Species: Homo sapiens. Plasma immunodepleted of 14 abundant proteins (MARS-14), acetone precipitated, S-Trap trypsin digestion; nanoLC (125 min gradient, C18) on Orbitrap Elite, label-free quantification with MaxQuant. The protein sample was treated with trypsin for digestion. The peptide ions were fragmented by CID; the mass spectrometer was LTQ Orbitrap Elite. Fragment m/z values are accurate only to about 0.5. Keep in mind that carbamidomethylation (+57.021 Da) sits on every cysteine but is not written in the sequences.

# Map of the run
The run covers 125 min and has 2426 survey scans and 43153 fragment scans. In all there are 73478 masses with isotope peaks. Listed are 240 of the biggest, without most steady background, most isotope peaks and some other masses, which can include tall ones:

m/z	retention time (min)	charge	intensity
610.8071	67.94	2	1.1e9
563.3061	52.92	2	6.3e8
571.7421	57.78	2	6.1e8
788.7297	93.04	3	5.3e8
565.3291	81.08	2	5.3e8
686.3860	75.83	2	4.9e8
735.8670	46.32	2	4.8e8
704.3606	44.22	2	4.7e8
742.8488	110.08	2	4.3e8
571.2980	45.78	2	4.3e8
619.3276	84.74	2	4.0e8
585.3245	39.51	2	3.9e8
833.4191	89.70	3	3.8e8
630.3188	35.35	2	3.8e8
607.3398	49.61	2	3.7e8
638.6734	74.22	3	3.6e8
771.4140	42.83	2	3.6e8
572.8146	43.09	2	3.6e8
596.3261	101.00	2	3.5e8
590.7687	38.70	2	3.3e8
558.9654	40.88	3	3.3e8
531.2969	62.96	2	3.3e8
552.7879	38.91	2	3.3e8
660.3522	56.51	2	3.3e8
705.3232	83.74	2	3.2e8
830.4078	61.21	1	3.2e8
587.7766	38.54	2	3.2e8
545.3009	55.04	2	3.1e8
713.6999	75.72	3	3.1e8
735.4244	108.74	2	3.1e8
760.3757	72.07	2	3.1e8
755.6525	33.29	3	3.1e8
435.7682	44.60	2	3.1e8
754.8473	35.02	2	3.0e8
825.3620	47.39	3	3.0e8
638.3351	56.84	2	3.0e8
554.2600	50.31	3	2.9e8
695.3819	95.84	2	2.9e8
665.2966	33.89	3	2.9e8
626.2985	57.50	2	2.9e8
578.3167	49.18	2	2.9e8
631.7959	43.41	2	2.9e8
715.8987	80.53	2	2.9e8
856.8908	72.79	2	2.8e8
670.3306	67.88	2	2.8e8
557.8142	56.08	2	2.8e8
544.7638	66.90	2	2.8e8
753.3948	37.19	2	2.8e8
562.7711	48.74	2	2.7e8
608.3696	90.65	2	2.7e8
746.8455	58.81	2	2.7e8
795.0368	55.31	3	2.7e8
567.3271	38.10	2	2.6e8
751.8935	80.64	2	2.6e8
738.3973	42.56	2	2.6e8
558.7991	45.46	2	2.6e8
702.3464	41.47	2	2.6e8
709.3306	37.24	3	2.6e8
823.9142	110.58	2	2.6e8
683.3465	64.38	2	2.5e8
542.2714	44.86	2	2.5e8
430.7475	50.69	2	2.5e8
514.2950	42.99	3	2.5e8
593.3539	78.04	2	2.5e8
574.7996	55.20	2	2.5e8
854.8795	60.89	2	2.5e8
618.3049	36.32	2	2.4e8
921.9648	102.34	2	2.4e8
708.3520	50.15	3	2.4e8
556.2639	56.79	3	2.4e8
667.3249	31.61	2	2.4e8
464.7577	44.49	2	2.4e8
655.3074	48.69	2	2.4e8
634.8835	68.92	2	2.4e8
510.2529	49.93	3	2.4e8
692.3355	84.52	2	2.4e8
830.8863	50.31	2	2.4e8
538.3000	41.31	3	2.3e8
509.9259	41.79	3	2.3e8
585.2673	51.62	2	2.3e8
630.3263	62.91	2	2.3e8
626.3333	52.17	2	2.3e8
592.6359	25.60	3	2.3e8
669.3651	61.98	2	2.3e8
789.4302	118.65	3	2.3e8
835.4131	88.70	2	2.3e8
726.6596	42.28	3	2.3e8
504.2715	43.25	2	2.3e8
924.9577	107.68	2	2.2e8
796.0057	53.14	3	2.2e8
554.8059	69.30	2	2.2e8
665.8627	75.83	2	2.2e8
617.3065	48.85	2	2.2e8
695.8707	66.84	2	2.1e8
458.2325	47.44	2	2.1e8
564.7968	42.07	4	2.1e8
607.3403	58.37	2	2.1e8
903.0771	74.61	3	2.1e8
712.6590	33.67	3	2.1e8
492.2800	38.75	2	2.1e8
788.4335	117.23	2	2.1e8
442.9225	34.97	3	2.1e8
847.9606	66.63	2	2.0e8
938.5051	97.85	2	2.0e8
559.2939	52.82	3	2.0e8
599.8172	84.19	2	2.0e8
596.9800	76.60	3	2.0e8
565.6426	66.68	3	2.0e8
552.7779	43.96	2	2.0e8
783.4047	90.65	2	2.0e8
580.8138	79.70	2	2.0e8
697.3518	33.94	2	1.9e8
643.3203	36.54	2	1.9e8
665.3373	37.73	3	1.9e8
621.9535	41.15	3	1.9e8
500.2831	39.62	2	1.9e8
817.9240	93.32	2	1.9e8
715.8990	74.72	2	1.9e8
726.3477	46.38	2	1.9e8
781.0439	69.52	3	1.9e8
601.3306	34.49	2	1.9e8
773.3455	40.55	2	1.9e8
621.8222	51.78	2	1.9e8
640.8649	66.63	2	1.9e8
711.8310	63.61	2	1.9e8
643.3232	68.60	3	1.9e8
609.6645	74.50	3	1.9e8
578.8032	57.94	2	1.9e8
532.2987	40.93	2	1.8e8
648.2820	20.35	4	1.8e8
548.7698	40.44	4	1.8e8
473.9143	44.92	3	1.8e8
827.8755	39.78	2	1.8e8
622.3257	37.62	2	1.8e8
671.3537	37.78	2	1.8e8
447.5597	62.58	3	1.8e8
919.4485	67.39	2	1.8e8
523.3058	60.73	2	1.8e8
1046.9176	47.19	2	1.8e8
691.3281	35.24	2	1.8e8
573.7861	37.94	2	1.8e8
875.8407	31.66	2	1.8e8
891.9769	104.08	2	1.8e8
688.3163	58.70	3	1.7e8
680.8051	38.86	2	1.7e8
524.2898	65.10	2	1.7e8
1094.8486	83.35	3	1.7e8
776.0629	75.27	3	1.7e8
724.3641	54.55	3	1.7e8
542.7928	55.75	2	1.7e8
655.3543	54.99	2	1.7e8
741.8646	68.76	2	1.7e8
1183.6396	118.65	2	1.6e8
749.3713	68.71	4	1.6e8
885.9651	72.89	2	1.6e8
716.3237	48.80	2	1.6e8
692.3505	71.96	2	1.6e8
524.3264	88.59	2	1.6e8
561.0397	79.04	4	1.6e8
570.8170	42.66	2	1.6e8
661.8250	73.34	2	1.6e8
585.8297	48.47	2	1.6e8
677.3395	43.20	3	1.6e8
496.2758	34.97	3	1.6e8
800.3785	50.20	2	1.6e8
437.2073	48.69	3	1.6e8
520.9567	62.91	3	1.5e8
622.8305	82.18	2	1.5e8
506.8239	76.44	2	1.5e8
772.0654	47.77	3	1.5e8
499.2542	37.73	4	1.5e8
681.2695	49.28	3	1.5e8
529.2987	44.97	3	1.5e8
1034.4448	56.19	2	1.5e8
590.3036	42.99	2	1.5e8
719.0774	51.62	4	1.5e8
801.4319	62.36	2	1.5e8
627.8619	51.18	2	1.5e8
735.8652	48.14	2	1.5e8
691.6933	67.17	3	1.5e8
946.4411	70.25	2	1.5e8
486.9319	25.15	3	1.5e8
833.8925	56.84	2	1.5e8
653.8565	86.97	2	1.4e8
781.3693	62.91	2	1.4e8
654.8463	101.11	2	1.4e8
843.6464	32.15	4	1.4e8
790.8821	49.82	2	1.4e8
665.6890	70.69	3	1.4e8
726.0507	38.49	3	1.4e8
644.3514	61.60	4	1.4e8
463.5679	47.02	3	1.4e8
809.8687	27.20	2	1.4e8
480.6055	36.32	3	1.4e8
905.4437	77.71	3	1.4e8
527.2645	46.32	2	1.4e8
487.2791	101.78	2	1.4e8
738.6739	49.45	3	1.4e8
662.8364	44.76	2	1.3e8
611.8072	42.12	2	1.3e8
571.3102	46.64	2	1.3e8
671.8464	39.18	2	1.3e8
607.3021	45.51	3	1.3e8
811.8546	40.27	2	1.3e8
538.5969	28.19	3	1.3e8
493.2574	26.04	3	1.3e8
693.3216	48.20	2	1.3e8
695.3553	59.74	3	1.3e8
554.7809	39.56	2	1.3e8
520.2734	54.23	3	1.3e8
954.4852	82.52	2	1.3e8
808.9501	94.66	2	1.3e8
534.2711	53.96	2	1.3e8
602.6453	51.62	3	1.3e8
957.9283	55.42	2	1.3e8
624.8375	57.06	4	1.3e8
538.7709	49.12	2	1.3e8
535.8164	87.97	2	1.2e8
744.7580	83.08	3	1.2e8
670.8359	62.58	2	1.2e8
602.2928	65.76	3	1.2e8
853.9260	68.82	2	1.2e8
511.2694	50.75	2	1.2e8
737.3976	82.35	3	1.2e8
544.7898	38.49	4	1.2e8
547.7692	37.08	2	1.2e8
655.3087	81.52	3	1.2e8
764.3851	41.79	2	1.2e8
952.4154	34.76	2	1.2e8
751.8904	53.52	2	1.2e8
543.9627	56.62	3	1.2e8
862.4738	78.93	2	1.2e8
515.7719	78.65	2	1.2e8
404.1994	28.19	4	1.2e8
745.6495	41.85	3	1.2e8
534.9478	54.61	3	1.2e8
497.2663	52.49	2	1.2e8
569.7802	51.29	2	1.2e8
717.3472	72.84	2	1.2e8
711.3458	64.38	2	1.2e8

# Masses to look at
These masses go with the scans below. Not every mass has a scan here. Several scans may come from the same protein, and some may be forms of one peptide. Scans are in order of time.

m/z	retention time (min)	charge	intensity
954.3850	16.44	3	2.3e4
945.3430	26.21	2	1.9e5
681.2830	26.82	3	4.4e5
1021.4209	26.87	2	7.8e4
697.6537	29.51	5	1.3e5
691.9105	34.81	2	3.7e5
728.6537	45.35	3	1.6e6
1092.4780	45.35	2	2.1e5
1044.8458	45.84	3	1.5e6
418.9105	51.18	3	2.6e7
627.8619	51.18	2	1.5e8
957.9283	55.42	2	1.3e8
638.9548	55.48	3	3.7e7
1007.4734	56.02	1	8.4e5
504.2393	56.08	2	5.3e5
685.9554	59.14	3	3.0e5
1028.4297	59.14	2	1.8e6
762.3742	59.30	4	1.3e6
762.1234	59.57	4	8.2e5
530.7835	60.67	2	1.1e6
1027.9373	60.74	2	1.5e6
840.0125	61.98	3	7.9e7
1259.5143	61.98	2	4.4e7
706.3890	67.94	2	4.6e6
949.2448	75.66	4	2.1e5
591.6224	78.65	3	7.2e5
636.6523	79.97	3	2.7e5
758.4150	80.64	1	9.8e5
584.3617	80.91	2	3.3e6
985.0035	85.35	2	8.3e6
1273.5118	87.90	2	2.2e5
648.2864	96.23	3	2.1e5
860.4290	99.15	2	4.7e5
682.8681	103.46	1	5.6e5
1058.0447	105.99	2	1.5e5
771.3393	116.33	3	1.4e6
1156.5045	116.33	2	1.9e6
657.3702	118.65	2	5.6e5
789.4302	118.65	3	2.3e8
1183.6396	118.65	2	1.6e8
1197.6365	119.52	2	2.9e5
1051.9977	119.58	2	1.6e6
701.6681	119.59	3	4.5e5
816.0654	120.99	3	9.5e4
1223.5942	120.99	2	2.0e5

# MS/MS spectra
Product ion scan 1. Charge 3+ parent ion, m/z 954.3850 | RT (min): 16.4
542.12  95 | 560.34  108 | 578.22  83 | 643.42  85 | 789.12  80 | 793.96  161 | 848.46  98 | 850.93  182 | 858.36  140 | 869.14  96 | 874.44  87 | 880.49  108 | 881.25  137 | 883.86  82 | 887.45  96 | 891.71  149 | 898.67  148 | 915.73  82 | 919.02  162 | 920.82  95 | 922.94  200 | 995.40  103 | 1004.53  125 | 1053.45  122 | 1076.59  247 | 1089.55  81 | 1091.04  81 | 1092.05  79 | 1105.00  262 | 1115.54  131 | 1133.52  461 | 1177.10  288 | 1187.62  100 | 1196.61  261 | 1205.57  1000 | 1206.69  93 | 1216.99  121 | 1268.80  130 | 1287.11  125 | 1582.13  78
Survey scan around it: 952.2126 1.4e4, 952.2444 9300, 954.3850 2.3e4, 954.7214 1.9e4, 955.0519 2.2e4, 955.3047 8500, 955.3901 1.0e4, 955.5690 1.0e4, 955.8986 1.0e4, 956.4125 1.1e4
Putative peptide: GGSSYGSGGGSYGSGGGGGGHGSYGSGSSSGGYR (probable)
Peaks accounted for: b7-H2O (578.22) | y18²⁺ (793.96) | y20²⁺ (850.93) | y30³⁺ (858.36) | b23-H2O²⁺ (883.86) | y31³⁺ (887.45) | y22²⁺ (922.94) | y23-H2O²⁺ (995.40) | y23²⁺ (1004.53) | y25²⁺ (1076.59) | y26²⁺ (1105.00) | y27²⁺ (1133.52) | y28²⁺ (1177.10) | b30-H2O²⁺ or y29-H2O²⁺ (1196.61) | y29²⁺ or b30²⁺ (1205.57) | y30²⁺ (1287.11)

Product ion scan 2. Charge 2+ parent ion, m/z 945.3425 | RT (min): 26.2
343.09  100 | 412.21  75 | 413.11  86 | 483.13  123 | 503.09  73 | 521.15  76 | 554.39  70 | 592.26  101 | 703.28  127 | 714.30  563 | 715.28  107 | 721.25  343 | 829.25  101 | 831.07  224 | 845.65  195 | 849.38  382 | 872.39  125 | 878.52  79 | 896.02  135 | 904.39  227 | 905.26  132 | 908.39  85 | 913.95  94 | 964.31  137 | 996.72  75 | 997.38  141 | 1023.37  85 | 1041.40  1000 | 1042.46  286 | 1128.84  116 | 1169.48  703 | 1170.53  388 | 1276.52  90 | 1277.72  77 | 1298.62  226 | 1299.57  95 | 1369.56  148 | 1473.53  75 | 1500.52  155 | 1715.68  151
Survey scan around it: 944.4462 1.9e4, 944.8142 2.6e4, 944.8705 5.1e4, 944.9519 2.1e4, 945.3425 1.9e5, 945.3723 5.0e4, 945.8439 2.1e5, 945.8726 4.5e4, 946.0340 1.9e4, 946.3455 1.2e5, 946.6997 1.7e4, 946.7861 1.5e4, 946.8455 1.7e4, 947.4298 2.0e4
Putative peptide: EACCAEGADPDCYDTR (secure)
Peaks accounted for: b3-H2O (343.09) | b4-H2O (503.09) | b4 (521.15) | y4 (554.39) | b5 (592.26) | b6-H2O (703.28) | y5 (714.30) | y5 isotope (715.28) | b6 (721.25) | y6 (829.25) | y14²⁺ (845.65) | b8 (849.38) | y7-H2O (908.39) | b9 (964.31) | y8-H2O (1023.37) | y8 (1041.40) | y8 isotope (1042.46) | y10 (1169.48) | y10 isotope (1170.53) | y11 (1298.62) | y11 isotope (1299.57) | y12 (1369.56) | b15 (1715.68)

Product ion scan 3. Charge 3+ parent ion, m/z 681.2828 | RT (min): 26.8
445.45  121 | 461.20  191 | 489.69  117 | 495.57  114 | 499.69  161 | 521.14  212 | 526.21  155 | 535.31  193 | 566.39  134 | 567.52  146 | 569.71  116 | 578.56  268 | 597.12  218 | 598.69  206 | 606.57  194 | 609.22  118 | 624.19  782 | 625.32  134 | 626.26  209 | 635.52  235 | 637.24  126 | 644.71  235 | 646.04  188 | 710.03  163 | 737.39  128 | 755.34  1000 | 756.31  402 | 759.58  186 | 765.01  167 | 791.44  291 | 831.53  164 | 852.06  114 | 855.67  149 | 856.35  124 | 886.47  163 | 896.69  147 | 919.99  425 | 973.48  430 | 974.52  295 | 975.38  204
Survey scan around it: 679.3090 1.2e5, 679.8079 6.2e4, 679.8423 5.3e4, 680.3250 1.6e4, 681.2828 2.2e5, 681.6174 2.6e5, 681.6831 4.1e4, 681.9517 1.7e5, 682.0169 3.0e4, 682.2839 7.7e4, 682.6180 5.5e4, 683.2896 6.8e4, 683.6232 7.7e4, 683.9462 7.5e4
Putative peptide: YKADGESCSASMMYQEGK (secure)
Peaks accounted for: y4 or b4-NH3 (461.20) | b9²⁺ (499.69) | b5 (535.31) | y10²⁺ (566.39) | y5 (624.19) | y5 isotope (625.32) | b13²⁺ (710.03) | y6-H2O (737.39) | y6 (755.34) | y6 isotope (756.31) | b14²⁺ (791.44) | y7 (886.47) | b16²⁺ (919.99) | y8 (973.48) | y8 isotope (974.52)

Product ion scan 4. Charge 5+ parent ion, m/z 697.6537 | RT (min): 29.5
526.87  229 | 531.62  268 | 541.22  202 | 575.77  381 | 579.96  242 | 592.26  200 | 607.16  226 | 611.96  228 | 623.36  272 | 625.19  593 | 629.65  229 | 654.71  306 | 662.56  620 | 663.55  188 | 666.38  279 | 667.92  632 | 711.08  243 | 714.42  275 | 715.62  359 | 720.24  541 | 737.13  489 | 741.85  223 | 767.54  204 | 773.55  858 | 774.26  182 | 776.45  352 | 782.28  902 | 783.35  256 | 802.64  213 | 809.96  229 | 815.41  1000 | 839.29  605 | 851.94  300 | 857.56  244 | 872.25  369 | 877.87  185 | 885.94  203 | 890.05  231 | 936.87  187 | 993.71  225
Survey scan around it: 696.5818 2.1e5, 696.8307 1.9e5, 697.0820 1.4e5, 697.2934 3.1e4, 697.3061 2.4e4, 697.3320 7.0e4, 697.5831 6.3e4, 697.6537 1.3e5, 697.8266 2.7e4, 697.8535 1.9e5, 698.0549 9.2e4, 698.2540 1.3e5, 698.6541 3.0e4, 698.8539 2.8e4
Putative peptide: CDQHTDCYSCTANTNDCHWCN(deam)DHCVPR (uncertain); CDQHTDCYSCTANTN(deam)DCHWCNDHCVPR (outside chance); CDQHTDCYSCTAN(deam)TNDCHWCNDHCVPR (outside chance)
The doubt is over which residue is modified.
Peaks accounted for, assuming the first: b4 (541.22) | y17³⁺ (720.24) | y18³⁺ (773.55) | y19³⁺ (802.64) | y13²⁺ (885.94) | y15²⁺ (993.71)

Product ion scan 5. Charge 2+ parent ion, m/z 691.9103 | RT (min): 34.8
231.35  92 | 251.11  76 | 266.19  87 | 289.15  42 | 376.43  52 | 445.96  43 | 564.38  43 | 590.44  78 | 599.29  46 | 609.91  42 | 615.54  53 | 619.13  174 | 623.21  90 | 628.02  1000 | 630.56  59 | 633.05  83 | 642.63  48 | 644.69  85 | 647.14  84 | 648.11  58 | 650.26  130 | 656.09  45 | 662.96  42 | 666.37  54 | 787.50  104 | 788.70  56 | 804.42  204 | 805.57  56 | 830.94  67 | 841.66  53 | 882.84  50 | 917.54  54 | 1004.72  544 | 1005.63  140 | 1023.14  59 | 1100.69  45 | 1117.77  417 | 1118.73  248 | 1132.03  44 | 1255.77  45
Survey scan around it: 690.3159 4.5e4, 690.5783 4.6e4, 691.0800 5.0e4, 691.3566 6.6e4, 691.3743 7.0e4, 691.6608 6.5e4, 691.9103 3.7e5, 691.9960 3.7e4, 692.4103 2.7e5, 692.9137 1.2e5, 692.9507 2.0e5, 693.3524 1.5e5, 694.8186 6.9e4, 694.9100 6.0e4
Putative peptide: KHLSLLTTLSNR (secure)
Peaks accounted for: b2 (266.19) | y2 (289.15) | y3 (376.43) | y5 (590.44) | y11-H2O²⁺ (619.13) | y11²⁺ (628.02) | y7-NH3 (787.50) | y7-NH3 isotope (788.70) | y7 (804.42) | y7 isotope (805.57) | y8 (917.54) | y9 (1004.72) | y9 isotope (1005.63) | y10-NH3 (1100.69) | y10 (1117.77) | y10 isotope (1118.73)

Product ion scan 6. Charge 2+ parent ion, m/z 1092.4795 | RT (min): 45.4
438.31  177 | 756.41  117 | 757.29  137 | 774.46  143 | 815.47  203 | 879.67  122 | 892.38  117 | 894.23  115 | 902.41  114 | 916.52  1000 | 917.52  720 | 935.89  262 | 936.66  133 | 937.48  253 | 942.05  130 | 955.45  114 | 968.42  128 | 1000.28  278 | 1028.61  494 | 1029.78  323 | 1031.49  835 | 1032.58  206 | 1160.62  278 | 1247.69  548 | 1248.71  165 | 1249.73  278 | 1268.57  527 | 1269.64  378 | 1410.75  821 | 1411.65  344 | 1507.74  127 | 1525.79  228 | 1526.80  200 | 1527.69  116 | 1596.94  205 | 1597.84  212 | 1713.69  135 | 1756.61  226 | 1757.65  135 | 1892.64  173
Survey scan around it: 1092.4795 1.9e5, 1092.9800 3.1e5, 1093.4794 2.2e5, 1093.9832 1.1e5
Putative peptide: GQELCADYSEN(deam)TFTEYKK (secure)
Peaks accounted for: y3 (438.31) | b7-H2O (756.41) | b7-NH3 (757.29) | b7 (774.46) | y6 (815.47) | y7 (916.52) | y7 isotope (917.52) | b8 (937.48) | y16²⁺ (1000.28) | y8 (1031.49) | y8 isotope (1032.58) | y9 (1160.62) | y10 (1247.69) | y10 isotope (1248.71) | b11 (1268.57) | b11 isotope (1269.64) | y11 (1410.75) | y11 isotope (1411.65) | y12-H2O (1507.74) | y12 (1525.79) | y12 isotope (1526.80) | y13 (1596.94) | y13 isotope (1597.84)

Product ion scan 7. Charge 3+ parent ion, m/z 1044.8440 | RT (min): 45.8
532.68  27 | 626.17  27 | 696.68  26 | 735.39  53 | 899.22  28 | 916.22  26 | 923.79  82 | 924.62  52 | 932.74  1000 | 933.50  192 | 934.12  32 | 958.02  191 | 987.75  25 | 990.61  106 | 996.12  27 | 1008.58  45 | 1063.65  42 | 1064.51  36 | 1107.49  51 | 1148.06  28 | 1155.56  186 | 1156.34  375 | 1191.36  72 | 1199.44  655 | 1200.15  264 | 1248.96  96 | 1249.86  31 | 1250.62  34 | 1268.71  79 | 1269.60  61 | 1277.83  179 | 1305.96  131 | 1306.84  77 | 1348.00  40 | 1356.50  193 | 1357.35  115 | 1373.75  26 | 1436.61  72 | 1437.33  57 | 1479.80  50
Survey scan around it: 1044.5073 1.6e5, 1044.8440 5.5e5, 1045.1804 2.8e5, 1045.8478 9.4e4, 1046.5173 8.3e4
Putative peptide: FLCTGGVSPYADPN(deam)TCRGDSGGPLIVHKR (outside chance)
Peaks accounted for: y13²⁺ (696.68) | b7 (735.39) | y17²⁺ (932.74) | y18²⁺ (990.61) | y10 (1063.65) | y21²⁺ (1156.34) | y22²⁺ (1199.44) | y23²⁺ (1248.96) | b12-H2O (1250.62) | y24²⁺ (1277.83) | y25²⁺ (1305.96) | y26²⁺ (1356.50) | y13-H2O (1373.75) | y27²⁺ (1436.61) | b28²⁺ (1479.80)

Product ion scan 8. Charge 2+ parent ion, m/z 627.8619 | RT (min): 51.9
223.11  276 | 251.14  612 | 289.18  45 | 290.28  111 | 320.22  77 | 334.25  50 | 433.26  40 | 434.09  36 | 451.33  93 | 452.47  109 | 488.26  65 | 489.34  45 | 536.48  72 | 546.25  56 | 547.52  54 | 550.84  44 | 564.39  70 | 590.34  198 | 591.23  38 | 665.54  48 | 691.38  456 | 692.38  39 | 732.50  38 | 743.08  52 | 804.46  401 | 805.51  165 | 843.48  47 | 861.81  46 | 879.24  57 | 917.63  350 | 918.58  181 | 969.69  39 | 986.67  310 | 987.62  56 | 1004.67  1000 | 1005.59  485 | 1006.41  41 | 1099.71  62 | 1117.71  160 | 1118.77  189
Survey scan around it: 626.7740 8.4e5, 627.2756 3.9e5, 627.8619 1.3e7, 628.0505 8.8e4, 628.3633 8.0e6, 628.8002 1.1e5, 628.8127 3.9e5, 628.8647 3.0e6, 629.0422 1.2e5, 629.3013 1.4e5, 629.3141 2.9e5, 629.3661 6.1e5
Relative to scan 5, this peptide measures about 128.10 Da lighter. Recurring here: scan 5's y2, y5, y7, y8, y9 and y10.
Putative peptide: HLSLLTTLSNR (secure)
Peaks accounted for: a2 (223.11) | b2 (251.14) | y2 (289.18) | b3-H2O (320.22) | b4-H2O (433.26) | b4 (451.33) | y4 (489.34) | b5-H2O (546.25) | b5 (564.39) | y5 (590.34) | y5 isotope (591.23) | b6 (665.54) | y6 (691.38) | y6 isotope (692.38) | y7 (804.46) | y7 isotope (805.51) | y8 (917.63) | y8 isotope (918.58) | y9 (1004.67) | y9 isotope (1005.59) | y10-H2O (1099.71) | y10 (1117.71)

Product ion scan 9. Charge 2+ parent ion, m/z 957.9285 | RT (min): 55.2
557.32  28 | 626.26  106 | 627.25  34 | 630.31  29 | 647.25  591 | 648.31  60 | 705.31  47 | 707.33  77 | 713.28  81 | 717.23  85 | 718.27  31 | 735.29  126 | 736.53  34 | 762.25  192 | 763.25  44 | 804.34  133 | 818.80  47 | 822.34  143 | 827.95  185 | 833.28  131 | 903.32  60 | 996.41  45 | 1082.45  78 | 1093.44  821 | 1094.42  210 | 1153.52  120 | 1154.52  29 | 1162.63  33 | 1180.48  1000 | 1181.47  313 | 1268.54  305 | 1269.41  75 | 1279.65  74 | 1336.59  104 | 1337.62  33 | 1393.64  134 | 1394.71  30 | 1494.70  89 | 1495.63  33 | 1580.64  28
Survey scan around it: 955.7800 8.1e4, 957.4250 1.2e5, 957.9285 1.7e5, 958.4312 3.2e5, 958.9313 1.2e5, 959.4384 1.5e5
Putative peptide: FLCTGGVSPYADPNTCR (secure)
Peaks accounted for: y5-NH3 (630.31) | y5 (647.25) | y5 isotope (648.31) | a7 (707.33) | b7-H2O (717.23) | b7 (735.29) | y6 (762.25) | y6 isotope (763.25) | b8-H2O (804.34) | y15-H2O²⁺ (818.80) | b8 (822.34) | y15²⁺ (827.95) | y7 (833.28) | y8 (996.41) | b10 (1082.45) | y9 (1093.44) | y9 isotope (1094.42) | b11 (1153.52) | b11 isotope (1154.52) | y10 (1180.48) | y10 isotope (1181.47) | b12 (1268.54) | b12 isotope (1269.41) | y11 (1279.65) | y12 (1336.59) | y13 (1393.64) | y13 isotope (1394.71) | y14 (1494.70) | y14 isotope (1495.63) | b15 (1580.64)

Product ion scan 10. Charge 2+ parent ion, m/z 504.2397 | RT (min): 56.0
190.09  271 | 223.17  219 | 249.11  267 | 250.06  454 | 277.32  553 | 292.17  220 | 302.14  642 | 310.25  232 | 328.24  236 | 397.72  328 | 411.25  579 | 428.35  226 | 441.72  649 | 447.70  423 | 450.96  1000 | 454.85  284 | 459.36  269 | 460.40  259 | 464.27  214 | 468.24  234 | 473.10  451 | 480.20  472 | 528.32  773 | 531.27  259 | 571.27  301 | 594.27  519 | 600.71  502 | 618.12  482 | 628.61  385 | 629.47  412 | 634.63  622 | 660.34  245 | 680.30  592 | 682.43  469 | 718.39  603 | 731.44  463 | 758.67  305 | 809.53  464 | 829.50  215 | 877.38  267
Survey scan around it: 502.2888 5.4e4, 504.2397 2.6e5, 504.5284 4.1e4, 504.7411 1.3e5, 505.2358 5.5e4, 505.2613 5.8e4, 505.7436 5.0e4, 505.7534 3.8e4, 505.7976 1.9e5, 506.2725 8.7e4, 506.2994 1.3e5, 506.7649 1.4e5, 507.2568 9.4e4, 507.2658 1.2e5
Putative peptide: EVVSLTEAC (secure)
Peaks accounted for: y2 (250.06) | b3-H2O (310.25) | b3 (328.24) | y4 (480.20) | b5 (528.32) | b6 (629.47) | y6 (680.30) | b8 (829.50)

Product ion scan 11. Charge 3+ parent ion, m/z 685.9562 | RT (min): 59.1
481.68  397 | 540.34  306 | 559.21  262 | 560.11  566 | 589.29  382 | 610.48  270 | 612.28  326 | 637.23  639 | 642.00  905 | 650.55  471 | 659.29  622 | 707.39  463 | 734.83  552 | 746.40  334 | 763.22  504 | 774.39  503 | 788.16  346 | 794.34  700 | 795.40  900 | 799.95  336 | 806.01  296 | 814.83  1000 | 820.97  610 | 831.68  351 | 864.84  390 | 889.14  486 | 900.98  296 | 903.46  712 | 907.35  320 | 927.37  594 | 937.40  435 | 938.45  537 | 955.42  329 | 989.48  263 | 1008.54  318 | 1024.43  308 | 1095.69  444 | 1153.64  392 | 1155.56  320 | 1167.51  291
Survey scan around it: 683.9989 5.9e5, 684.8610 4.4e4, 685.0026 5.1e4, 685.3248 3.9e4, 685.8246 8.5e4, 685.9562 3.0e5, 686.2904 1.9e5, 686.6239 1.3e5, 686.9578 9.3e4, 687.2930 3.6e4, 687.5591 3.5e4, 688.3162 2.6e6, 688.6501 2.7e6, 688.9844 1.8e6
Compared with scan 6, the neutral mass is about 128.10 Da lighter. The peaks in common include that scan's b7 and b8. Moved by the same mass: that scan's y8 to 903.46 (y7 here).
Putative peptide: GQELCADYSEN(deam)TFTEYK (secure)
Peaks accounted for: y4 (540.34) | y10²⁺ (642.00) | b6 (659.29) | y12²⁺ (734.83) | b7 (774.39) | y13-H2O²⁺ (806.01) | y13²⁺ (814.83) | y7 (903.46) | b8 (937.40) | b16²⁺ (955.42) | b9 (1024.43)

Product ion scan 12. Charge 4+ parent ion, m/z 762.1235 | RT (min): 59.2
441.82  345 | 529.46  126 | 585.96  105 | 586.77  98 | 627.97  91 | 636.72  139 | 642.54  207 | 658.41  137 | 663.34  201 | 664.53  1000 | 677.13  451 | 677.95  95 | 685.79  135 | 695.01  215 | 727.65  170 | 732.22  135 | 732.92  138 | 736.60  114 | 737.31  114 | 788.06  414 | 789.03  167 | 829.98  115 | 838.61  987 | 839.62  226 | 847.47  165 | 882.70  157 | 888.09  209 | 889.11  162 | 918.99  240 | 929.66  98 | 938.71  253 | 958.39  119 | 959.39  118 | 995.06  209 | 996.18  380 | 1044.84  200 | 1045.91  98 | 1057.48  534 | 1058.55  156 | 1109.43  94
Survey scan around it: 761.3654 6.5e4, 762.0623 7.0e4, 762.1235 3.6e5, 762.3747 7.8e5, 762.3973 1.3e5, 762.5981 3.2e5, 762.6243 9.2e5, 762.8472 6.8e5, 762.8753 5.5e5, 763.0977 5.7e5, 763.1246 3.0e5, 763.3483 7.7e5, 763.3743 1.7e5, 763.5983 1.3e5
Putative peptide: YKAEEHTVVLTVTGEPCHFPFQYHR (probable)
Peaks accounted for: b9²⁺ (529.46) | b10²⁺ or b16³⁺ (585.96) | b12-H2O²⁺ (677.13) | b12²⁺ (685.79) | y10²⁺ (695.01) | b13²⁺ (736.60) | y12²⁺ (788.06) | y13²⁺ (838.61) | y6 (847.47) | y14²⁺ (888.09) | y23³⁺ (918.99) | y15²⁺ (938.71) | b8 (958.39) | y16²⁺ (995.06) | y17²⁺ (1044.84) | b9 (1057.48) | b9 isotope (1058.55)

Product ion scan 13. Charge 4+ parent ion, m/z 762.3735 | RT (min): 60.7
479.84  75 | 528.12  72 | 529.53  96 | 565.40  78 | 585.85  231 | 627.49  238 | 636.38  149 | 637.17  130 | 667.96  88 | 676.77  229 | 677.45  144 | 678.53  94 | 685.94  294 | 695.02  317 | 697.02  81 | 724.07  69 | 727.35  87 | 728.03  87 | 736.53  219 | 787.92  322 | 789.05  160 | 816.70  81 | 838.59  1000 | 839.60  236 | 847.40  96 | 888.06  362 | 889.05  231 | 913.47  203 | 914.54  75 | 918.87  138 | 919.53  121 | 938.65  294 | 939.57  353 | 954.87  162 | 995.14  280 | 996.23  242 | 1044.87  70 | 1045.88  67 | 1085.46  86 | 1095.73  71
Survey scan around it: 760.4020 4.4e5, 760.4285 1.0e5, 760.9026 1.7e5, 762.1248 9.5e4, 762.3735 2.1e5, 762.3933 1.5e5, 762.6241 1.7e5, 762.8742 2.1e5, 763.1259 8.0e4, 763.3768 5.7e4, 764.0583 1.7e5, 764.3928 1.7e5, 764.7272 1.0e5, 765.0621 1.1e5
Putative peptide: YKAEEHTVVLTVTGEPCHFPFQYHR picked at isotope +1 (probable)
Peaks accounted for: b8²⁺ (479.84) | b9²⁺ (529.53) | b10²⁺ or b16³⁺ (585.85) | b11²⁺ (636.38) | b12²⁺ (685.94) | y10²⁺ (695.02) | y17³⁺ (697.02) | b13-H2O²⁺ (727.35) | b13²⁺ (736.53) | y12²⁺ (787.92) | y13²⁺ (838.59) | y6 (847.40) | y14²⁺ (888.06) | y15²⁺ (938.65) | y16²⁺ (995.14) | y17²⁺ (1044.87)

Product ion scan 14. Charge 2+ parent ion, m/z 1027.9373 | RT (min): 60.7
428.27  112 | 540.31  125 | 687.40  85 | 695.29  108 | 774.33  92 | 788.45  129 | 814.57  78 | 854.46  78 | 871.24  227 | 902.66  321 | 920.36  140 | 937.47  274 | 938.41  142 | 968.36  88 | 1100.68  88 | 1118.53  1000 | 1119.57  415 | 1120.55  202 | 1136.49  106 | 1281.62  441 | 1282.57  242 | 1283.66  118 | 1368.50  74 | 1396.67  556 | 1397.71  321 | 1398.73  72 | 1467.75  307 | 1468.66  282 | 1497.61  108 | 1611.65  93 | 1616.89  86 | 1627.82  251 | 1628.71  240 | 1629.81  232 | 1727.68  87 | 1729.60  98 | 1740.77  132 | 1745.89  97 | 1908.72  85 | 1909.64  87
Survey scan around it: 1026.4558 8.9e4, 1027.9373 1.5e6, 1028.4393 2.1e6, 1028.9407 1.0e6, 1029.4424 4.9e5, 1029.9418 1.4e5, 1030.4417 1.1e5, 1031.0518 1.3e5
Relative to scan 11, the neutral mass is about 0.99 Da lighter. Shared peaks include scan 11's b7, b8, y4 and y13²⁺.
Putative peptide: GQELCADYSENTFTEYK (secure)
Peaks accounted for: b4 (428.27) | y4 (540.31) | y5 (687.40) | b7 (774.33) | y6 (788.45) | y13²⁺ (814.57) | y14²⁺ (871.24) | y7 (902.66) | b8-NH3 (920.36) | b8 (937.47) | b8 isotope (938.41) | y9 (1118.53) | y9 isotope (1119.57) | b10-NH3 (1136.49) | y10 (1281.62) | y10 isotope (1282.57) | b12 (1368.50) | y11 (1396.67) | y11 isotope (1397.71) | y12 (1467.75) | y12 isotope (1468.66) | b13-H2O (1497.61) | b14 (1616.89) | y13 (1627.82) | y13 isotope (1628.71) | b15-H2O (1727.68) | y14 (1740.77) | b15 (1745.89) | b16 (1908.72) | b16 isotope (1909.64)

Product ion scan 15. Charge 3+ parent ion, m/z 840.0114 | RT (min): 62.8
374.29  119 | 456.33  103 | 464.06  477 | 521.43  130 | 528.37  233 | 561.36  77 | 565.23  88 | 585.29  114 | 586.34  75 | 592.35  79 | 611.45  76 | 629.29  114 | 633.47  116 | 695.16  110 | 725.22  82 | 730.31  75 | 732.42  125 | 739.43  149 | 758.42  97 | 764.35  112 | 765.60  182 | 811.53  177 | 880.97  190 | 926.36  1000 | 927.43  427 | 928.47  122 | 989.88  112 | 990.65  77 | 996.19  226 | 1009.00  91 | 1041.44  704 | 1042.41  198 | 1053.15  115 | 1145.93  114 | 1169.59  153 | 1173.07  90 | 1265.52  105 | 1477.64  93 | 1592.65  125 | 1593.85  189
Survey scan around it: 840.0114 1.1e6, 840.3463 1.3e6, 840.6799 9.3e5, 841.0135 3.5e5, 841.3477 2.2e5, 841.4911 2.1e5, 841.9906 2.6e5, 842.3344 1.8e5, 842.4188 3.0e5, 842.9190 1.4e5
Compared with scan 2, the neutral mass is about 628.34 Da heavier. The peaks in common include that scan's y8 and y10. Shifted by that mass: that scan's b8 to 1477.64 (b14 here), b9 to 1592.65 (b15 here).
Putative peptide: EVVSLTEACCAEGADPDCYDTR (probable)
Peaks accounted for: y3-NH3 (374.29) | y7²⁺ (464.06) | y8²⁺ (521.43) | b5 (528.37) | y10²⁺ (585.29) | b6-H2O (611.45) | b6 (629.29) | b14-H2O²⁺ (730.31) | b14²⁺ (739.43) | b7 (758.42) | y13²⁺ (765.60) | b8-H2O (811.53) | y15²⁺ (880.97) | y7 (926.36) | y7 isotope (927.43) | y17²⁺ (996.19) | y8 (1041.44) | y8 isotope (1042.41) | y20²⁺ (1145.93) | y10 (1169.59) | b14 (1477.64) | b15 (1592.65)

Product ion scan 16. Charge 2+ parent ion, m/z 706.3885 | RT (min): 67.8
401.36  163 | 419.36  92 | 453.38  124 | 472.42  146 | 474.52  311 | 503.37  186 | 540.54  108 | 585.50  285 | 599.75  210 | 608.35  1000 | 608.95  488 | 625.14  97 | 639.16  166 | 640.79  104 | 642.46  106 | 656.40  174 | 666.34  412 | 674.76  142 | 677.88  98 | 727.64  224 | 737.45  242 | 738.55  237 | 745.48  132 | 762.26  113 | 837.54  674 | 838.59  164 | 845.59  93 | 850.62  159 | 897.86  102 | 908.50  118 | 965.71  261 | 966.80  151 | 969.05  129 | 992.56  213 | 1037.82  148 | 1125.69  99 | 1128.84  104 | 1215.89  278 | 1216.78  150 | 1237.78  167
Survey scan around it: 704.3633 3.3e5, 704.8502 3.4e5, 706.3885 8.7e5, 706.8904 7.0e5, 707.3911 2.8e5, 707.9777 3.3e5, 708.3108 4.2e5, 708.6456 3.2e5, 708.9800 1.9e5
Putative peptide: PVSYQHDLALLR (secure)
Peaks accounted for: y3 (401.36) | a4 or y7²⁺ (419.36) | y4 (472.42) | y8-H2O²⁺ (474.52) | y5 (585.50) | y10²⁺ (608.35) | y7 (837.54) | y7 isotope (838.59) | y8 (965.71) | y8 isotope (966.80) | y9 (1128.84) | b11 (1237.78)

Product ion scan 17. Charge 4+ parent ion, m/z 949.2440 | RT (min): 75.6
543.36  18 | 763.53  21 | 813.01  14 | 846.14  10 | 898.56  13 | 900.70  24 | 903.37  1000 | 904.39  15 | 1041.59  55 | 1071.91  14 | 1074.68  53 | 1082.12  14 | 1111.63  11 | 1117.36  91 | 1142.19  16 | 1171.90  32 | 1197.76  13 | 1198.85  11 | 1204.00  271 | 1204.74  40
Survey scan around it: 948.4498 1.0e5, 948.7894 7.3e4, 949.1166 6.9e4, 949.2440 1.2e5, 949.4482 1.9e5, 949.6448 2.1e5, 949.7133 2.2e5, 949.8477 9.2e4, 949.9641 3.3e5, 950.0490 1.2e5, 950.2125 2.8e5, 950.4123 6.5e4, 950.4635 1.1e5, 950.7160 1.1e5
Putative peptide: (ac)-MGVQAGLFGMLGFLGVALGGSPALRWYRTSCHLTK (uncertain)
Peaks accounted for: b9 or b18²⁺ (903.37) | b12 (1204.74)

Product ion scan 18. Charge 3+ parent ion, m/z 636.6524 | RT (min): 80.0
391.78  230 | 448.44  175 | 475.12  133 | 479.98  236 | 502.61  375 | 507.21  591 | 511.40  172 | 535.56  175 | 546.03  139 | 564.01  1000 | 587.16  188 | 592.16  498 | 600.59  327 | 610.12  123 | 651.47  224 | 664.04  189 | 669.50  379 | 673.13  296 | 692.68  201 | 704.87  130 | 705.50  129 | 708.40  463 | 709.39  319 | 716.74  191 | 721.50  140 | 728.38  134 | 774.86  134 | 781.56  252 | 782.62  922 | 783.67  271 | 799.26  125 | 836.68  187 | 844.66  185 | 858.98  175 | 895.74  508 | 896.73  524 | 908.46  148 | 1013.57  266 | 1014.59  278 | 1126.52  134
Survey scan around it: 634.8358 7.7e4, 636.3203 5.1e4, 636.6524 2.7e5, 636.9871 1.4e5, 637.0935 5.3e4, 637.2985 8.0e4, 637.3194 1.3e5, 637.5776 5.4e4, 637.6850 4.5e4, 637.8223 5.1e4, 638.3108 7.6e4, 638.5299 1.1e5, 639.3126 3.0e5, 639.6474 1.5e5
Putative peptide: RLTLQGIISW(diox)GSGCGDR (favoured)
Peaks accounted for: b7²⁺ (391.78) | b8²⁺ (448.44) | y4 or y9²⁺ (507.21) | y10²⁺ (564.01) | b10-H2O²⁺ (592.16) | y6 or b6-H2O (651.47) | b12-H2O²⁺ (664.04) | b6 (669.50) | b12²⁺ (673.13) | b13-H2O²⁺ (692.68) | y7 (708.40) | b14²⁺ (781.56) | b7 (782.62) | b7 isotope (783.67) | b8 (895.74) | y9 (1013.57) | y10 (1126.52)

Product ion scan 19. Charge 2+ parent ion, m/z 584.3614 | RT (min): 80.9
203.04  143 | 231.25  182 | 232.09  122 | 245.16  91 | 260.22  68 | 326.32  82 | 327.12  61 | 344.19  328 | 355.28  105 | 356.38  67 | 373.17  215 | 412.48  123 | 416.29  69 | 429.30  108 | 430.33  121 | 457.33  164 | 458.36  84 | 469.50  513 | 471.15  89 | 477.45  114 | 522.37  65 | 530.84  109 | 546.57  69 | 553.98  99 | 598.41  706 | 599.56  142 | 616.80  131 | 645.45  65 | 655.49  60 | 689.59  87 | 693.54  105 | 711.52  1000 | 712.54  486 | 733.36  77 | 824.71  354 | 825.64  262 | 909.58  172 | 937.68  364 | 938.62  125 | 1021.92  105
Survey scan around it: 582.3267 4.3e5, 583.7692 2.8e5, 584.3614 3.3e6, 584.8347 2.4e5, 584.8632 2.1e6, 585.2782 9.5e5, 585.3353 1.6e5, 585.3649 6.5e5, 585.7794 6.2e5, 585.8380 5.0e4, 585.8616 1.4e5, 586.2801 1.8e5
Putative peptide: MVLILPKPEK (secure)
Peaks accounted for: a2 (203.04) | b2 (231.25) | b3-H2O (326.32) | b3 (344.19) | y3-H2O (355.28) | y3 (373.17) | a4 (429.30) | b4 (457.33) | y8²⁺ (469.50) | y5 (598.41) | y5 isotope (599.56) | y6-H2O (693.54) | y6 (711.52) | y6 isotope (712.54) | y7 (824.71) | y8 (937.68) | y8 isotope (938.62) | b9 (1021.92)

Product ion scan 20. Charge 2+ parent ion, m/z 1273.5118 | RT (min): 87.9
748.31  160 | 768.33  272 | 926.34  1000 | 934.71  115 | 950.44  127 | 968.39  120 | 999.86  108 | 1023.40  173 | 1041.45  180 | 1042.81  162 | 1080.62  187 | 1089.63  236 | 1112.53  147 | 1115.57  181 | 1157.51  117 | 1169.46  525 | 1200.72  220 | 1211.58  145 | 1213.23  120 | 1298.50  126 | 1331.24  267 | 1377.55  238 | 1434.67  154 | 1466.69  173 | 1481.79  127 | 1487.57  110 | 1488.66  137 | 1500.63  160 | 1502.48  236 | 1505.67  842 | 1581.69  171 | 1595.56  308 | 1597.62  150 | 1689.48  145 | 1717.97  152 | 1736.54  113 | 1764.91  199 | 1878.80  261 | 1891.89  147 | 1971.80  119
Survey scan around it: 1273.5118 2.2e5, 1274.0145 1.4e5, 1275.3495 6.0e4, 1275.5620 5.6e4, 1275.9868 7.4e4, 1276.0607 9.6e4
Putative peptide: (fo)-EVVSLTEACCAEGADPDCYDTR (uncertain)
Peaks accounted for: b7-H2O (768.33) | y7 (926.34) | y8-H2O (1023.40) | y8 (1041.45) | y9 (1112.53) | y10 (1169.46) | y11 (1298.50) | b12 (1377.55) | b13 (1434.67) | b14-H2O (1487.57) | b14 (1505.67)

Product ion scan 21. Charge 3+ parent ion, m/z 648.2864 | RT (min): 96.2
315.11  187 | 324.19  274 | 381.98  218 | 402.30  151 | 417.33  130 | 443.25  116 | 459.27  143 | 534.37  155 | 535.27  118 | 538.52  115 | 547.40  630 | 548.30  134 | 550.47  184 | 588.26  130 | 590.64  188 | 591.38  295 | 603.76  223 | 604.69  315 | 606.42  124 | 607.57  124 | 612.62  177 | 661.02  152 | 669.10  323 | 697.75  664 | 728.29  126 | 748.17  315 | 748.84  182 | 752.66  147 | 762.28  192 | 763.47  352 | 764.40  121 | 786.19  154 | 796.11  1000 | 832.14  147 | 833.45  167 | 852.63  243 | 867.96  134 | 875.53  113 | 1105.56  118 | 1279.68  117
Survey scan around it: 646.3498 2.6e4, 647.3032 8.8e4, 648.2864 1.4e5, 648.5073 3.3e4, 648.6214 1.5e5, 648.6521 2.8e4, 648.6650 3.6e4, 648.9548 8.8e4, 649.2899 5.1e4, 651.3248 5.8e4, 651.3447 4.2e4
Against scan 9, the neutral mass is about 27.99 Da heavier. Shared peaks include scan 9's y6, y7 and y11. Moved by the same mass: that scan's b7 to 763.47.
Putative peptide: (fo)-FLCTGGVSPYADPNTCR (favoured)
Peaks accounted for: y6²⁺ (381.98) | y9-H2O²⁺ (538.52) | y9²⁺ (547.40) | y4 or b4 (550.47) | y12²⁺ (669.10) | y13²⁺ or b13²⁺ (697.75) | y14²⁺ (748.17) | y6 (762.28) | b7 (763.47) | b7 isotope (764.40) | b15-H2O²⁺ (796.11) | y7 (833.45) | y11 (1279.68)

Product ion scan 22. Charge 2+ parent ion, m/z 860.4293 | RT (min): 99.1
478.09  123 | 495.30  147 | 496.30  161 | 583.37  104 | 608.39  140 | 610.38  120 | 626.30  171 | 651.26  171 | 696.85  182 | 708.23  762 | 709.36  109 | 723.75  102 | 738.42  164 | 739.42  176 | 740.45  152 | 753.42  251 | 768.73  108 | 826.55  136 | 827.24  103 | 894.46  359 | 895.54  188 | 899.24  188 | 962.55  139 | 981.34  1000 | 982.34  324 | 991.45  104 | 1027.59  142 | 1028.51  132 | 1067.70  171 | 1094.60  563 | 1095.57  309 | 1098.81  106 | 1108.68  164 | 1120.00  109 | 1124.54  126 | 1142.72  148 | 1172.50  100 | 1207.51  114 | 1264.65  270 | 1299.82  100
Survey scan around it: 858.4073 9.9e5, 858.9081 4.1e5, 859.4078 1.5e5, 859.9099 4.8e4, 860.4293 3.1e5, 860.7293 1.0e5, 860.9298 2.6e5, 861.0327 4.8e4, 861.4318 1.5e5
Putative peptide: LTLQGIISWGSGCGDR (secure)
Peaks accounted for: b5-H2O (495.30) | b5-NH3 (496.30) | b6-H2O (608.39) | b6 (626.30) | y6 (651.26) | y13²⁺ (696.85) | y7 (708.23) | y7 isotope (709.36) | b7 (739.42) | y14²⁺ (753.42) | b8 (826.55) | y8 (894.46) | y8 isotope (895.54) | y9 (981.34) | y9 isotope (982.34) | y10 (1094.60) | y10 isotope (1095.57) | y11 (1207.51) | y12 (1264.65)

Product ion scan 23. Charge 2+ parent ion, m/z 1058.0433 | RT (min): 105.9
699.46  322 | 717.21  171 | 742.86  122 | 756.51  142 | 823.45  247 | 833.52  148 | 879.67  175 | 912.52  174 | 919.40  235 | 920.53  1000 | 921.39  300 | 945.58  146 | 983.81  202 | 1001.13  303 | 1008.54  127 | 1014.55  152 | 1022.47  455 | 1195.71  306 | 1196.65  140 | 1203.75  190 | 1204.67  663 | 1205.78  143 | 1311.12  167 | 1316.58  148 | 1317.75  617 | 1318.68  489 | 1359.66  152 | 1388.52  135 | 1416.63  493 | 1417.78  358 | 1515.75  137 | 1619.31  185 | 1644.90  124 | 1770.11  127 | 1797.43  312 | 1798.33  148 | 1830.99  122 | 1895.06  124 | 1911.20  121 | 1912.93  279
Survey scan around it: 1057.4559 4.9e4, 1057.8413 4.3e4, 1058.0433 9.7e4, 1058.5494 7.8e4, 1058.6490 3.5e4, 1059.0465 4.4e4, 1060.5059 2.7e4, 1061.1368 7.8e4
Putative peptide: DLEIEVVLFHPNYNIN(deam)GK (uncertain); DLEIEVVLFHPNYN(deam)INGK (outside chance); DLEIEVVLFHPN(deam)YNINGK (outside chance)
The doubt is over which residue is modified.
Peaks accounted for, assuming the first: b6 (699.46) | y7 (823.45) | y15²⁺ (879.67) | y8 (920.53) | y8 isotope (921.39) | b10 (1195.71) | b10 isotope (1196.65) | y10 (1204.67) | y10 isotope (1205.78) | y11 (1317.75) | y11 isotope (1318.68) | y12 (1416.63) | y12 isotope (1417.78) | y13 (1515.75) | y14 (1644.90) | b16-NH3 (1895.06)

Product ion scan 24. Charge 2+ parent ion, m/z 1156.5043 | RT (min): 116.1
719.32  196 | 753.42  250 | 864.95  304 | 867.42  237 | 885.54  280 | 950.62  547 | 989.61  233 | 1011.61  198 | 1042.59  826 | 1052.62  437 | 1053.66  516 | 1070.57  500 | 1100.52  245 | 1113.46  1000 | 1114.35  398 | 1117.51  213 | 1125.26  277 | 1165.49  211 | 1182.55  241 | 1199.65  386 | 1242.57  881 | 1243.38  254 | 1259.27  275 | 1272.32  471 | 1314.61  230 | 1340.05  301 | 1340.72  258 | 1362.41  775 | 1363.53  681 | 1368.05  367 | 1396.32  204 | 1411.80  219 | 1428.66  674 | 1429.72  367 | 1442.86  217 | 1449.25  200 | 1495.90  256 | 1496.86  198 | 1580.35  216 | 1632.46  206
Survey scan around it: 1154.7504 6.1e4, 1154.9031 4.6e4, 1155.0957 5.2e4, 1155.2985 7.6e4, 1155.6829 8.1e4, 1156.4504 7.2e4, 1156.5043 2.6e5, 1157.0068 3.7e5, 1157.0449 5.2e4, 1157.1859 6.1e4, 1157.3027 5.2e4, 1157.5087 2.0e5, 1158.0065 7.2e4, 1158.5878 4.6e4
Putative peptide: EYANQFMWEYSTNYGQAPL (probable)
Peaks accounted for: b6 (753.42) | b7-NH3 (867.42) | y9 (950.62) | b8-H2O (1052.62) | b8 (1070.57) | y10 (1113.46) | y10 isotope (1114.35) | b9-NH3 (1182.55) | b9 (1199.65) | y11 (1242.57) | y11 isotope (1243.38) | b10 (1362.41) | b10 isotope (1363.53) | y12-NH3 (1411.80) | y12 (1428.66) | y12 isotope (1429.72)

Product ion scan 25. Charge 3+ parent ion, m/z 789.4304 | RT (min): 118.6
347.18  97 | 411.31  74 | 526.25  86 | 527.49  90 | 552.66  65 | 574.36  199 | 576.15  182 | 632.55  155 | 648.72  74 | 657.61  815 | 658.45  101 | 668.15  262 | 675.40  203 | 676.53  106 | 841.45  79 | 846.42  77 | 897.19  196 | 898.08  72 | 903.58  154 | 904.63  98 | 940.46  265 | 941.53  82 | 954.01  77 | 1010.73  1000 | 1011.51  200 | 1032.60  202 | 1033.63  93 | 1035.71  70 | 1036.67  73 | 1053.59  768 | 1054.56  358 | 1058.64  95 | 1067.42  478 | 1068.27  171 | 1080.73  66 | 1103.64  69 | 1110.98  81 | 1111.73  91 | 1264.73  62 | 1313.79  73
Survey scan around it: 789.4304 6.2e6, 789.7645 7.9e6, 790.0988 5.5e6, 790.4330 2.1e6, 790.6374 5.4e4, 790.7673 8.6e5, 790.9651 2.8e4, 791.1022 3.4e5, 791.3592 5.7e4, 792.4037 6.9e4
Putative peptide: VPTADLEDVLPLAEDITNILSK (probable)
Peaks accounted for: y3 (347.18) | b10²⁺ (527.49) | y5 (574.36) | b11²⁺ (576.15) | b12²⁺ (632.55) | y12²⁺ (657.61) | b13²⁺ (668.15) | y6 (675.40) | y6 isotope (676.53) | b8 (841.45) | b16²⁺ (846.42) | b17²⁺ (897.19) | y8 (903.58) | y8 isotope (904.63) | b9 (940.46) | b9 isotope (941.53) | b18²⁺ (954.01) | b19²⁺ (1010.73) | y9 (1032.60) | y9 isotope (1033.63) | b10 (1053.59) | b10 isotope (1054.56) | b20²⁺ (1067.42) | y10 (1103.64) | b21²⁺ (1110.98) | y12 (1313.79)

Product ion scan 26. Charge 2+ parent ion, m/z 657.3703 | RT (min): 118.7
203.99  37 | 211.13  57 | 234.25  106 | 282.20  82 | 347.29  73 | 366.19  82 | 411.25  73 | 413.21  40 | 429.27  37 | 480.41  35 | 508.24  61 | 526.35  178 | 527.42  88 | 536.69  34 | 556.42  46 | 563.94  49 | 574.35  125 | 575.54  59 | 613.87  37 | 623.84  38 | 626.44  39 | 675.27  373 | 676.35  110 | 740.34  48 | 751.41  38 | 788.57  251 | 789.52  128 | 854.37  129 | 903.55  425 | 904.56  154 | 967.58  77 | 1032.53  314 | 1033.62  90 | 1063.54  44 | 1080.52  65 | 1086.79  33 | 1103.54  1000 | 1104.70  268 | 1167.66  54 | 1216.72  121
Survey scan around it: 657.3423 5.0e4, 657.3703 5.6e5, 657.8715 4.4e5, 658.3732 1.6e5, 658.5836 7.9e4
Against scan 25, the neutral mass is about 1052.54 Da lighter. The two peak together, so the shorter may have broken off the longer in the ion source. The peaks in common include that scan's y3, y5, y6, y8, y9 and y10.
Putative peptide: PLAEDITNILSK (secure)
Peaks accounted for: b2 (211.13) | y2 (234.25) | b3 (282.20) | y3 (347.29) | b4 (411.25) | b5-H2O (508.24) | b5 (526.35) | y5-H2O (556.42) | y5 (574.35) | y5 isotope (575.54) | y6 (675.27) | y6 isotope (676.35) | b7 (740.34) | y7 (788.57) | y7 isotope (789.52) | b8 (854.37) | y8 (903.55) | y8 isotope (904.56) | b9 (967.58) | y9 (1032.53) | y9 isotope (1033.62) | b10-NH3 (1063.54) | b10 (1080.52) | y10 (1103.54) | y10 isotope (1104.70) | b11 (1167.66) | y11 (1216.72)

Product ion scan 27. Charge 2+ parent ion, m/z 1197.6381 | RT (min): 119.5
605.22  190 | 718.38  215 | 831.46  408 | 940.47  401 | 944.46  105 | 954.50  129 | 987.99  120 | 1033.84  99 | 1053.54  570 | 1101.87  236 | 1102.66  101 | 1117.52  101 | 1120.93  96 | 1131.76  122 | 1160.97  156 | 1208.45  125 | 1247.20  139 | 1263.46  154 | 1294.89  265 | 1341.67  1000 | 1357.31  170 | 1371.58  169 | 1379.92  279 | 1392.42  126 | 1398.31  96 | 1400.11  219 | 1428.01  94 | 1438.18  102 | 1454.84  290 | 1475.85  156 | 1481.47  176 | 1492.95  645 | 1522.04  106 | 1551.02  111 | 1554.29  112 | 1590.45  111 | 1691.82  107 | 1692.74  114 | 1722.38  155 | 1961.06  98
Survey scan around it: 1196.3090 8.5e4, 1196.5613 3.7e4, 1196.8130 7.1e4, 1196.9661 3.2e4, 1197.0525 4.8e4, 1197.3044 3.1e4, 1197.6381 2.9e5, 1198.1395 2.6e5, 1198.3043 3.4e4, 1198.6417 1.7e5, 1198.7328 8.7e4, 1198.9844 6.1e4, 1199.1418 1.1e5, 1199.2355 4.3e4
Putative peptide: VPTADLEDVLPLAEDITNILS(fo)K (outside chance); VPTADLEDVLPLAEDITNILSK(fo) (outside chance); VPTADLEDVLPLAEDIT(fo)NILSK (outside chance)
The doubt is over which residue is modified.
Peaks accounted for, assuming the first: b9 (940.47) | b10 (1053.54) | y10 (1131.76) | y12 (1341.67) | y13 (1454.84) | b16 (1691.82) | b16 isotope (1692.74)

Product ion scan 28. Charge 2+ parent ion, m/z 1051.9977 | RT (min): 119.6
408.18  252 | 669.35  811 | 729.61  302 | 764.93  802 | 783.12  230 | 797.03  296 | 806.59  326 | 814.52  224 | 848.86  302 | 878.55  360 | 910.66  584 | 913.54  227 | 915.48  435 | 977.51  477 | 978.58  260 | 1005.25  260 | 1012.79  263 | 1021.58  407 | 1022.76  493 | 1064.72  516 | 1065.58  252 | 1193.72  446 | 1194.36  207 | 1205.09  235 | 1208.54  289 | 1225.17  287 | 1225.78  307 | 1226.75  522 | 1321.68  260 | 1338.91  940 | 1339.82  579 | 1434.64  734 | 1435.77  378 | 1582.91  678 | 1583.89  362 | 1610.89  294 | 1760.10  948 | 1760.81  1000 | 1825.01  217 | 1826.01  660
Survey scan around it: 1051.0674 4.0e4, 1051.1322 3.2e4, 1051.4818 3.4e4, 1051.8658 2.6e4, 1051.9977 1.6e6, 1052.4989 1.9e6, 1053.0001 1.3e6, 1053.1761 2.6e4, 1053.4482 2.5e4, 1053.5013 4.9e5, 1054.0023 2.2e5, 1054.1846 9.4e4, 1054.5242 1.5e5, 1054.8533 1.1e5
Putative peptide: ELTPEVLQEWLDELEEM (secure)
Peaks accounted for: y3 (408.18) | b6 (669.35) | y7 (878.55) | b8 (910.66) | b9-H2O (1021.58) | y8 (1064.72) | y8 isotope (1065.58) | y9 (1193.72) | b10-NH3 (1208.54) | b10 (1225.78) | y10 (1321.68) | b11 (1338.91) | b11 isotope (1339.82) | y11 (1434.64) | y11 isotope (1435.77) | b13 (1582.91) | b13 isotope (1583.89) | y14 (1760.10) | b15 (1825.01)

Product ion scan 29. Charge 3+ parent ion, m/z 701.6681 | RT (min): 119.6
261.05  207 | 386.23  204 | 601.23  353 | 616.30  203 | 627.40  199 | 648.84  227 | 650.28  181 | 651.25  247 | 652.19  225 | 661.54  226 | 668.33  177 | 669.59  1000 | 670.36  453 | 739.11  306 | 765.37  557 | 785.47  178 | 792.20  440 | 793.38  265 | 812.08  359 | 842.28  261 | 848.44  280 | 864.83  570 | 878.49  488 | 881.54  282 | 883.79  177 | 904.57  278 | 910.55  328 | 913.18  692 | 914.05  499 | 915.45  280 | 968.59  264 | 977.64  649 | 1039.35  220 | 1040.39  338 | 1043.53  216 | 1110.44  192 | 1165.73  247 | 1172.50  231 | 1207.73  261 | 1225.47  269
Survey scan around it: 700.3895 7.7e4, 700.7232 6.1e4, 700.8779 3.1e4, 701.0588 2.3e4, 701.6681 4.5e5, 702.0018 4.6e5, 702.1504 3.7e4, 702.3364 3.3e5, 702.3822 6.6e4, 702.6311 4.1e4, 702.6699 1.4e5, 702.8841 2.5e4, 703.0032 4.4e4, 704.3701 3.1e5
Putative peptide: ELTPEVLQEWLDELEEM (probable)
Peaks accounted for: y5 (650.28) | b6 or b11²⁺ (669.59) | y6 (765.37) | b13²⁺ (792.20) | b14²⁺ (848.44) | y7 (878.49) | b8 (910.55) | b15²⁺ (913.18) | b16-H2O²⁺ (968.59) | b16²⁺ (977.64) | b10-H2O (1207.73)

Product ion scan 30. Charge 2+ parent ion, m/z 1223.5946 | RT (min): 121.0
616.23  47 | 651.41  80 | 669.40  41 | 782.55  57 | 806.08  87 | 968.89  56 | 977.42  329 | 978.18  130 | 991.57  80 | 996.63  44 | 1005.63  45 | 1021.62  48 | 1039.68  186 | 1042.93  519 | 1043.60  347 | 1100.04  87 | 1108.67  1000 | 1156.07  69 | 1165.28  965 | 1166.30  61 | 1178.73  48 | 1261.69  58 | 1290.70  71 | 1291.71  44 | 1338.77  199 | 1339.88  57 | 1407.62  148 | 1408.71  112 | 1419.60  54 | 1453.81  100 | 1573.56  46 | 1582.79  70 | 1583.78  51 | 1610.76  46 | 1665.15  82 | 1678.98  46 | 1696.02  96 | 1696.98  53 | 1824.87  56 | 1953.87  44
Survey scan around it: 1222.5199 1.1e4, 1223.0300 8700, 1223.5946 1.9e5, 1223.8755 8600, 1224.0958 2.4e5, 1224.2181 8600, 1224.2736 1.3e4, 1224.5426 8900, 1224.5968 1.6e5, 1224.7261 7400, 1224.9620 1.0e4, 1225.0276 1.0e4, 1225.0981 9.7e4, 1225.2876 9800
Relative to scan 28, this peptide measures about 343.19 Da heavier. The peaks in common include scan 28's b6, b11, b13 and b15. Moved by the same mass: that scan's y8 to 1407.62 (y11 here), y10 to 1665.15 (y13 here).
Putative peptide: ELTPEVLQEWLDELEEMMLV (probable)
Peaks accounted for: b6-H2O (651.41) | b6 (669.40) | b7 (782.55) | b9-H2O (1021.62) | b9 (1039.68) | y9 (1108.67) | b11 (1338.77) | b11 isotope (1339.88) | y11 (1407.62) | y11 isotope (1408.71) | b12 (1453.81) | b13 (1582.79) | b13 isotope (1583.78) | y13 (1665.15) | b14-NH3 (1678.98) | b14 (1696.02) | b14 isotope (1696.98) | b15 (1824.87) | b16 (1953.87)

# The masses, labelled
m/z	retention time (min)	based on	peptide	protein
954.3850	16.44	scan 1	GGSSYGSGGGSYGSGGGGGGHGSYGSGSSSGGYR	KRT1 (or a close relative), a contaminant
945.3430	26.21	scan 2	EACCAEGADPDCYDTR	GC
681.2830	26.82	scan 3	YKADGESCSASMMYQEGK	SERPINC1
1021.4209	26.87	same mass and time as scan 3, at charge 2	YKADGESCSASMMYQEGK	SERPINC1
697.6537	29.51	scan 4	CDQHTDCYSCTANTNDCHWCN(deam)DHCVPR (only a guess)	ATRN, if the peptide is right
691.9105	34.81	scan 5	KHLSLLTTLSNR	GC
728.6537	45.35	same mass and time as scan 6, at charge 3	GQELCADYSEN(deam)TFTEYKK	GC
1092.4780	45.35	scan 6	GQELCADYSEN(deam)TFTEYKK	GC
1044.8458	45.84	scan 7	FLCTGGVSPYADPN(deam)TCRGDSGGPLIVHKR (only a guess)	CFB, if the peptide is right
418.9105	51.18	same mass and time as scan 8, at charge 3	HLSLLTTLSNR	GC
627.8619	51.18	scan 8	HLSLLTTLSNR	GC
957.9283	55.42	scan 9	FLCTGGVSPYADPNTCR	CFB
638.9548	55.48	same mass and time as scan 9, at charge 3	FLCTGGVSPYADPNTCR	CFB
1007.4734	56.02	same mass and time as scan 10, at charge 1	EVVSLTEAC	GC
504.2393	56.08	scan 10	EVVSLTEAC	GC
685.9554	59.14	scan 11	GQELCADYSEN(deam)TFTEYK	GC
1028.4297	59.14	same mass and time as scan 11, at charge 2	GQELCADYSEN(deam)TFTEYK	GC
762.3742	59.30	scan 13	YKAEEHTVVLTVTGEPCHFPFQYHR picked at isotope +1	F12
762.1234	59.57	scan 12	YKAEEHTVVLTVTGEPCHFPFQYHR	F12
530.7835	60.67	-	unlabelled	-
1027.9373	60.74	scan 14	GQELCADYSENTFTEYK	GC
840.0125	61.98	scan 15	EVVSLTEACCAEGADPDCYDTR	GC
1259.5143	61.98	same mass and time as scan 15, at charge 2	EVVSLTEACCAEGADPDCYDTR	GC
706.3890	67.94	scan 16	PVSYQHDLALLR	F12
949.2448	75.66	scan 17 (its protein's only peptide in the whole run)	(ac)-MGVQAGLFGMLGFLGVALGGSPALRWYRTSCHLTK (uncertain)	PLA2G3, if the peptide is right (rests on one peptide)
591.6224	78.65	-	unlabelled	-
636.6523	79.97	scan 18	RLTLQGIISW(diox)GSGCGDR (uncertain)	F12, if the peptide is right
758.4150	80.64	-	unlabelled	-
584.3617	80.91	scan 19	MVLILPKPEK	SERPINC1
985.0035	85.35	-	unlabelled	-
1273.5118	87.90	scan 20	(fo)-EVVSLTEACCAEGADPDCYDTR (only a guess)	GC, if the peptide is right
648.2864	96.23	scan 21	(fo)-FLCTGGVSPYADPNTCR (uncertain)	CFB, if the peptide is right
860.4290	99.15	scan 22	LTLQGIISWGSGCGDR	F12
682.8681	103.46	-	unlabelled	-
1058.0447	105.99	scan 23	DLEIEVVLFHPNYNIN(deam)GK (site uncertain)	CFB
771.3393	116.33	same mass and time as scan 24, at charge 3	EYANQFMWEYSTNYGQAPL	GC
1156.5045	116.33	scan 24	EYANQFMWEYSTNYGQAPL	GC
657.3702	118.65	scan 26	PLAEDITNILSK	GC
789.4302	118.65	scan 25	VPTADLEDVLPLAEDITNILSK	GC
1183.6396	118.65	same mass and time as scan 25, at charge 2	VPTADLEDVLPLAEDITNILSK	GC
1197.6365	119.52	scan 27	VPTADLEDVLPLAEDITNILS(fo)K (only a guess)	GC, if the peptide is right
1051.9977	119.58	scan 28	ELTPEVLQEWLDELEEM	SERPINC1
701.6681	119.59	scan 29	ELTPEVLQEWLDELEEM	SERPINC1
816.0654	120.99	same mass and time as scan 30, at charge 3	ELTPEVLQEWLDELEEMMLV	SERPINC1
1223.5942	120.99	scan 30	ELTPEVLQEWLDELEEMMLV	SERPINC1

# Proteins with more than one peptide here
- Scans 2, 5, 6, 8, 10, 11, 14, 15, 24, 25 and 26: 10 peptides of Vitamin D-binding protein (GC, P02774). These scans cover residues 66-87, 154-172, 207-218, 243-264 and 403-420 of its 474 residues. Scans 20 and 27 may belong here too.
- Scans 3, 19, 28, 29 and 30: 4 peptides of Antithrombin-III (SERPINC1, P01008). These scans cover residues 272-289, 313-322 and 330-349 of its 464 residues.
- Scans 9 and 23: 2 peptides of Complement factor B (CFB, P00751). These scans cover residues 547-564 and 680-696 of its 764 residues. Scans 7 and 21 may belong here too.
- Scans 12, 13, 16 and 22: 3 peptides of Coagulation factor XII (F12, P00748). These scans cover residues 31-55, 455-466 and 578-593 of its 615 residues. Scan 18 may belong here too.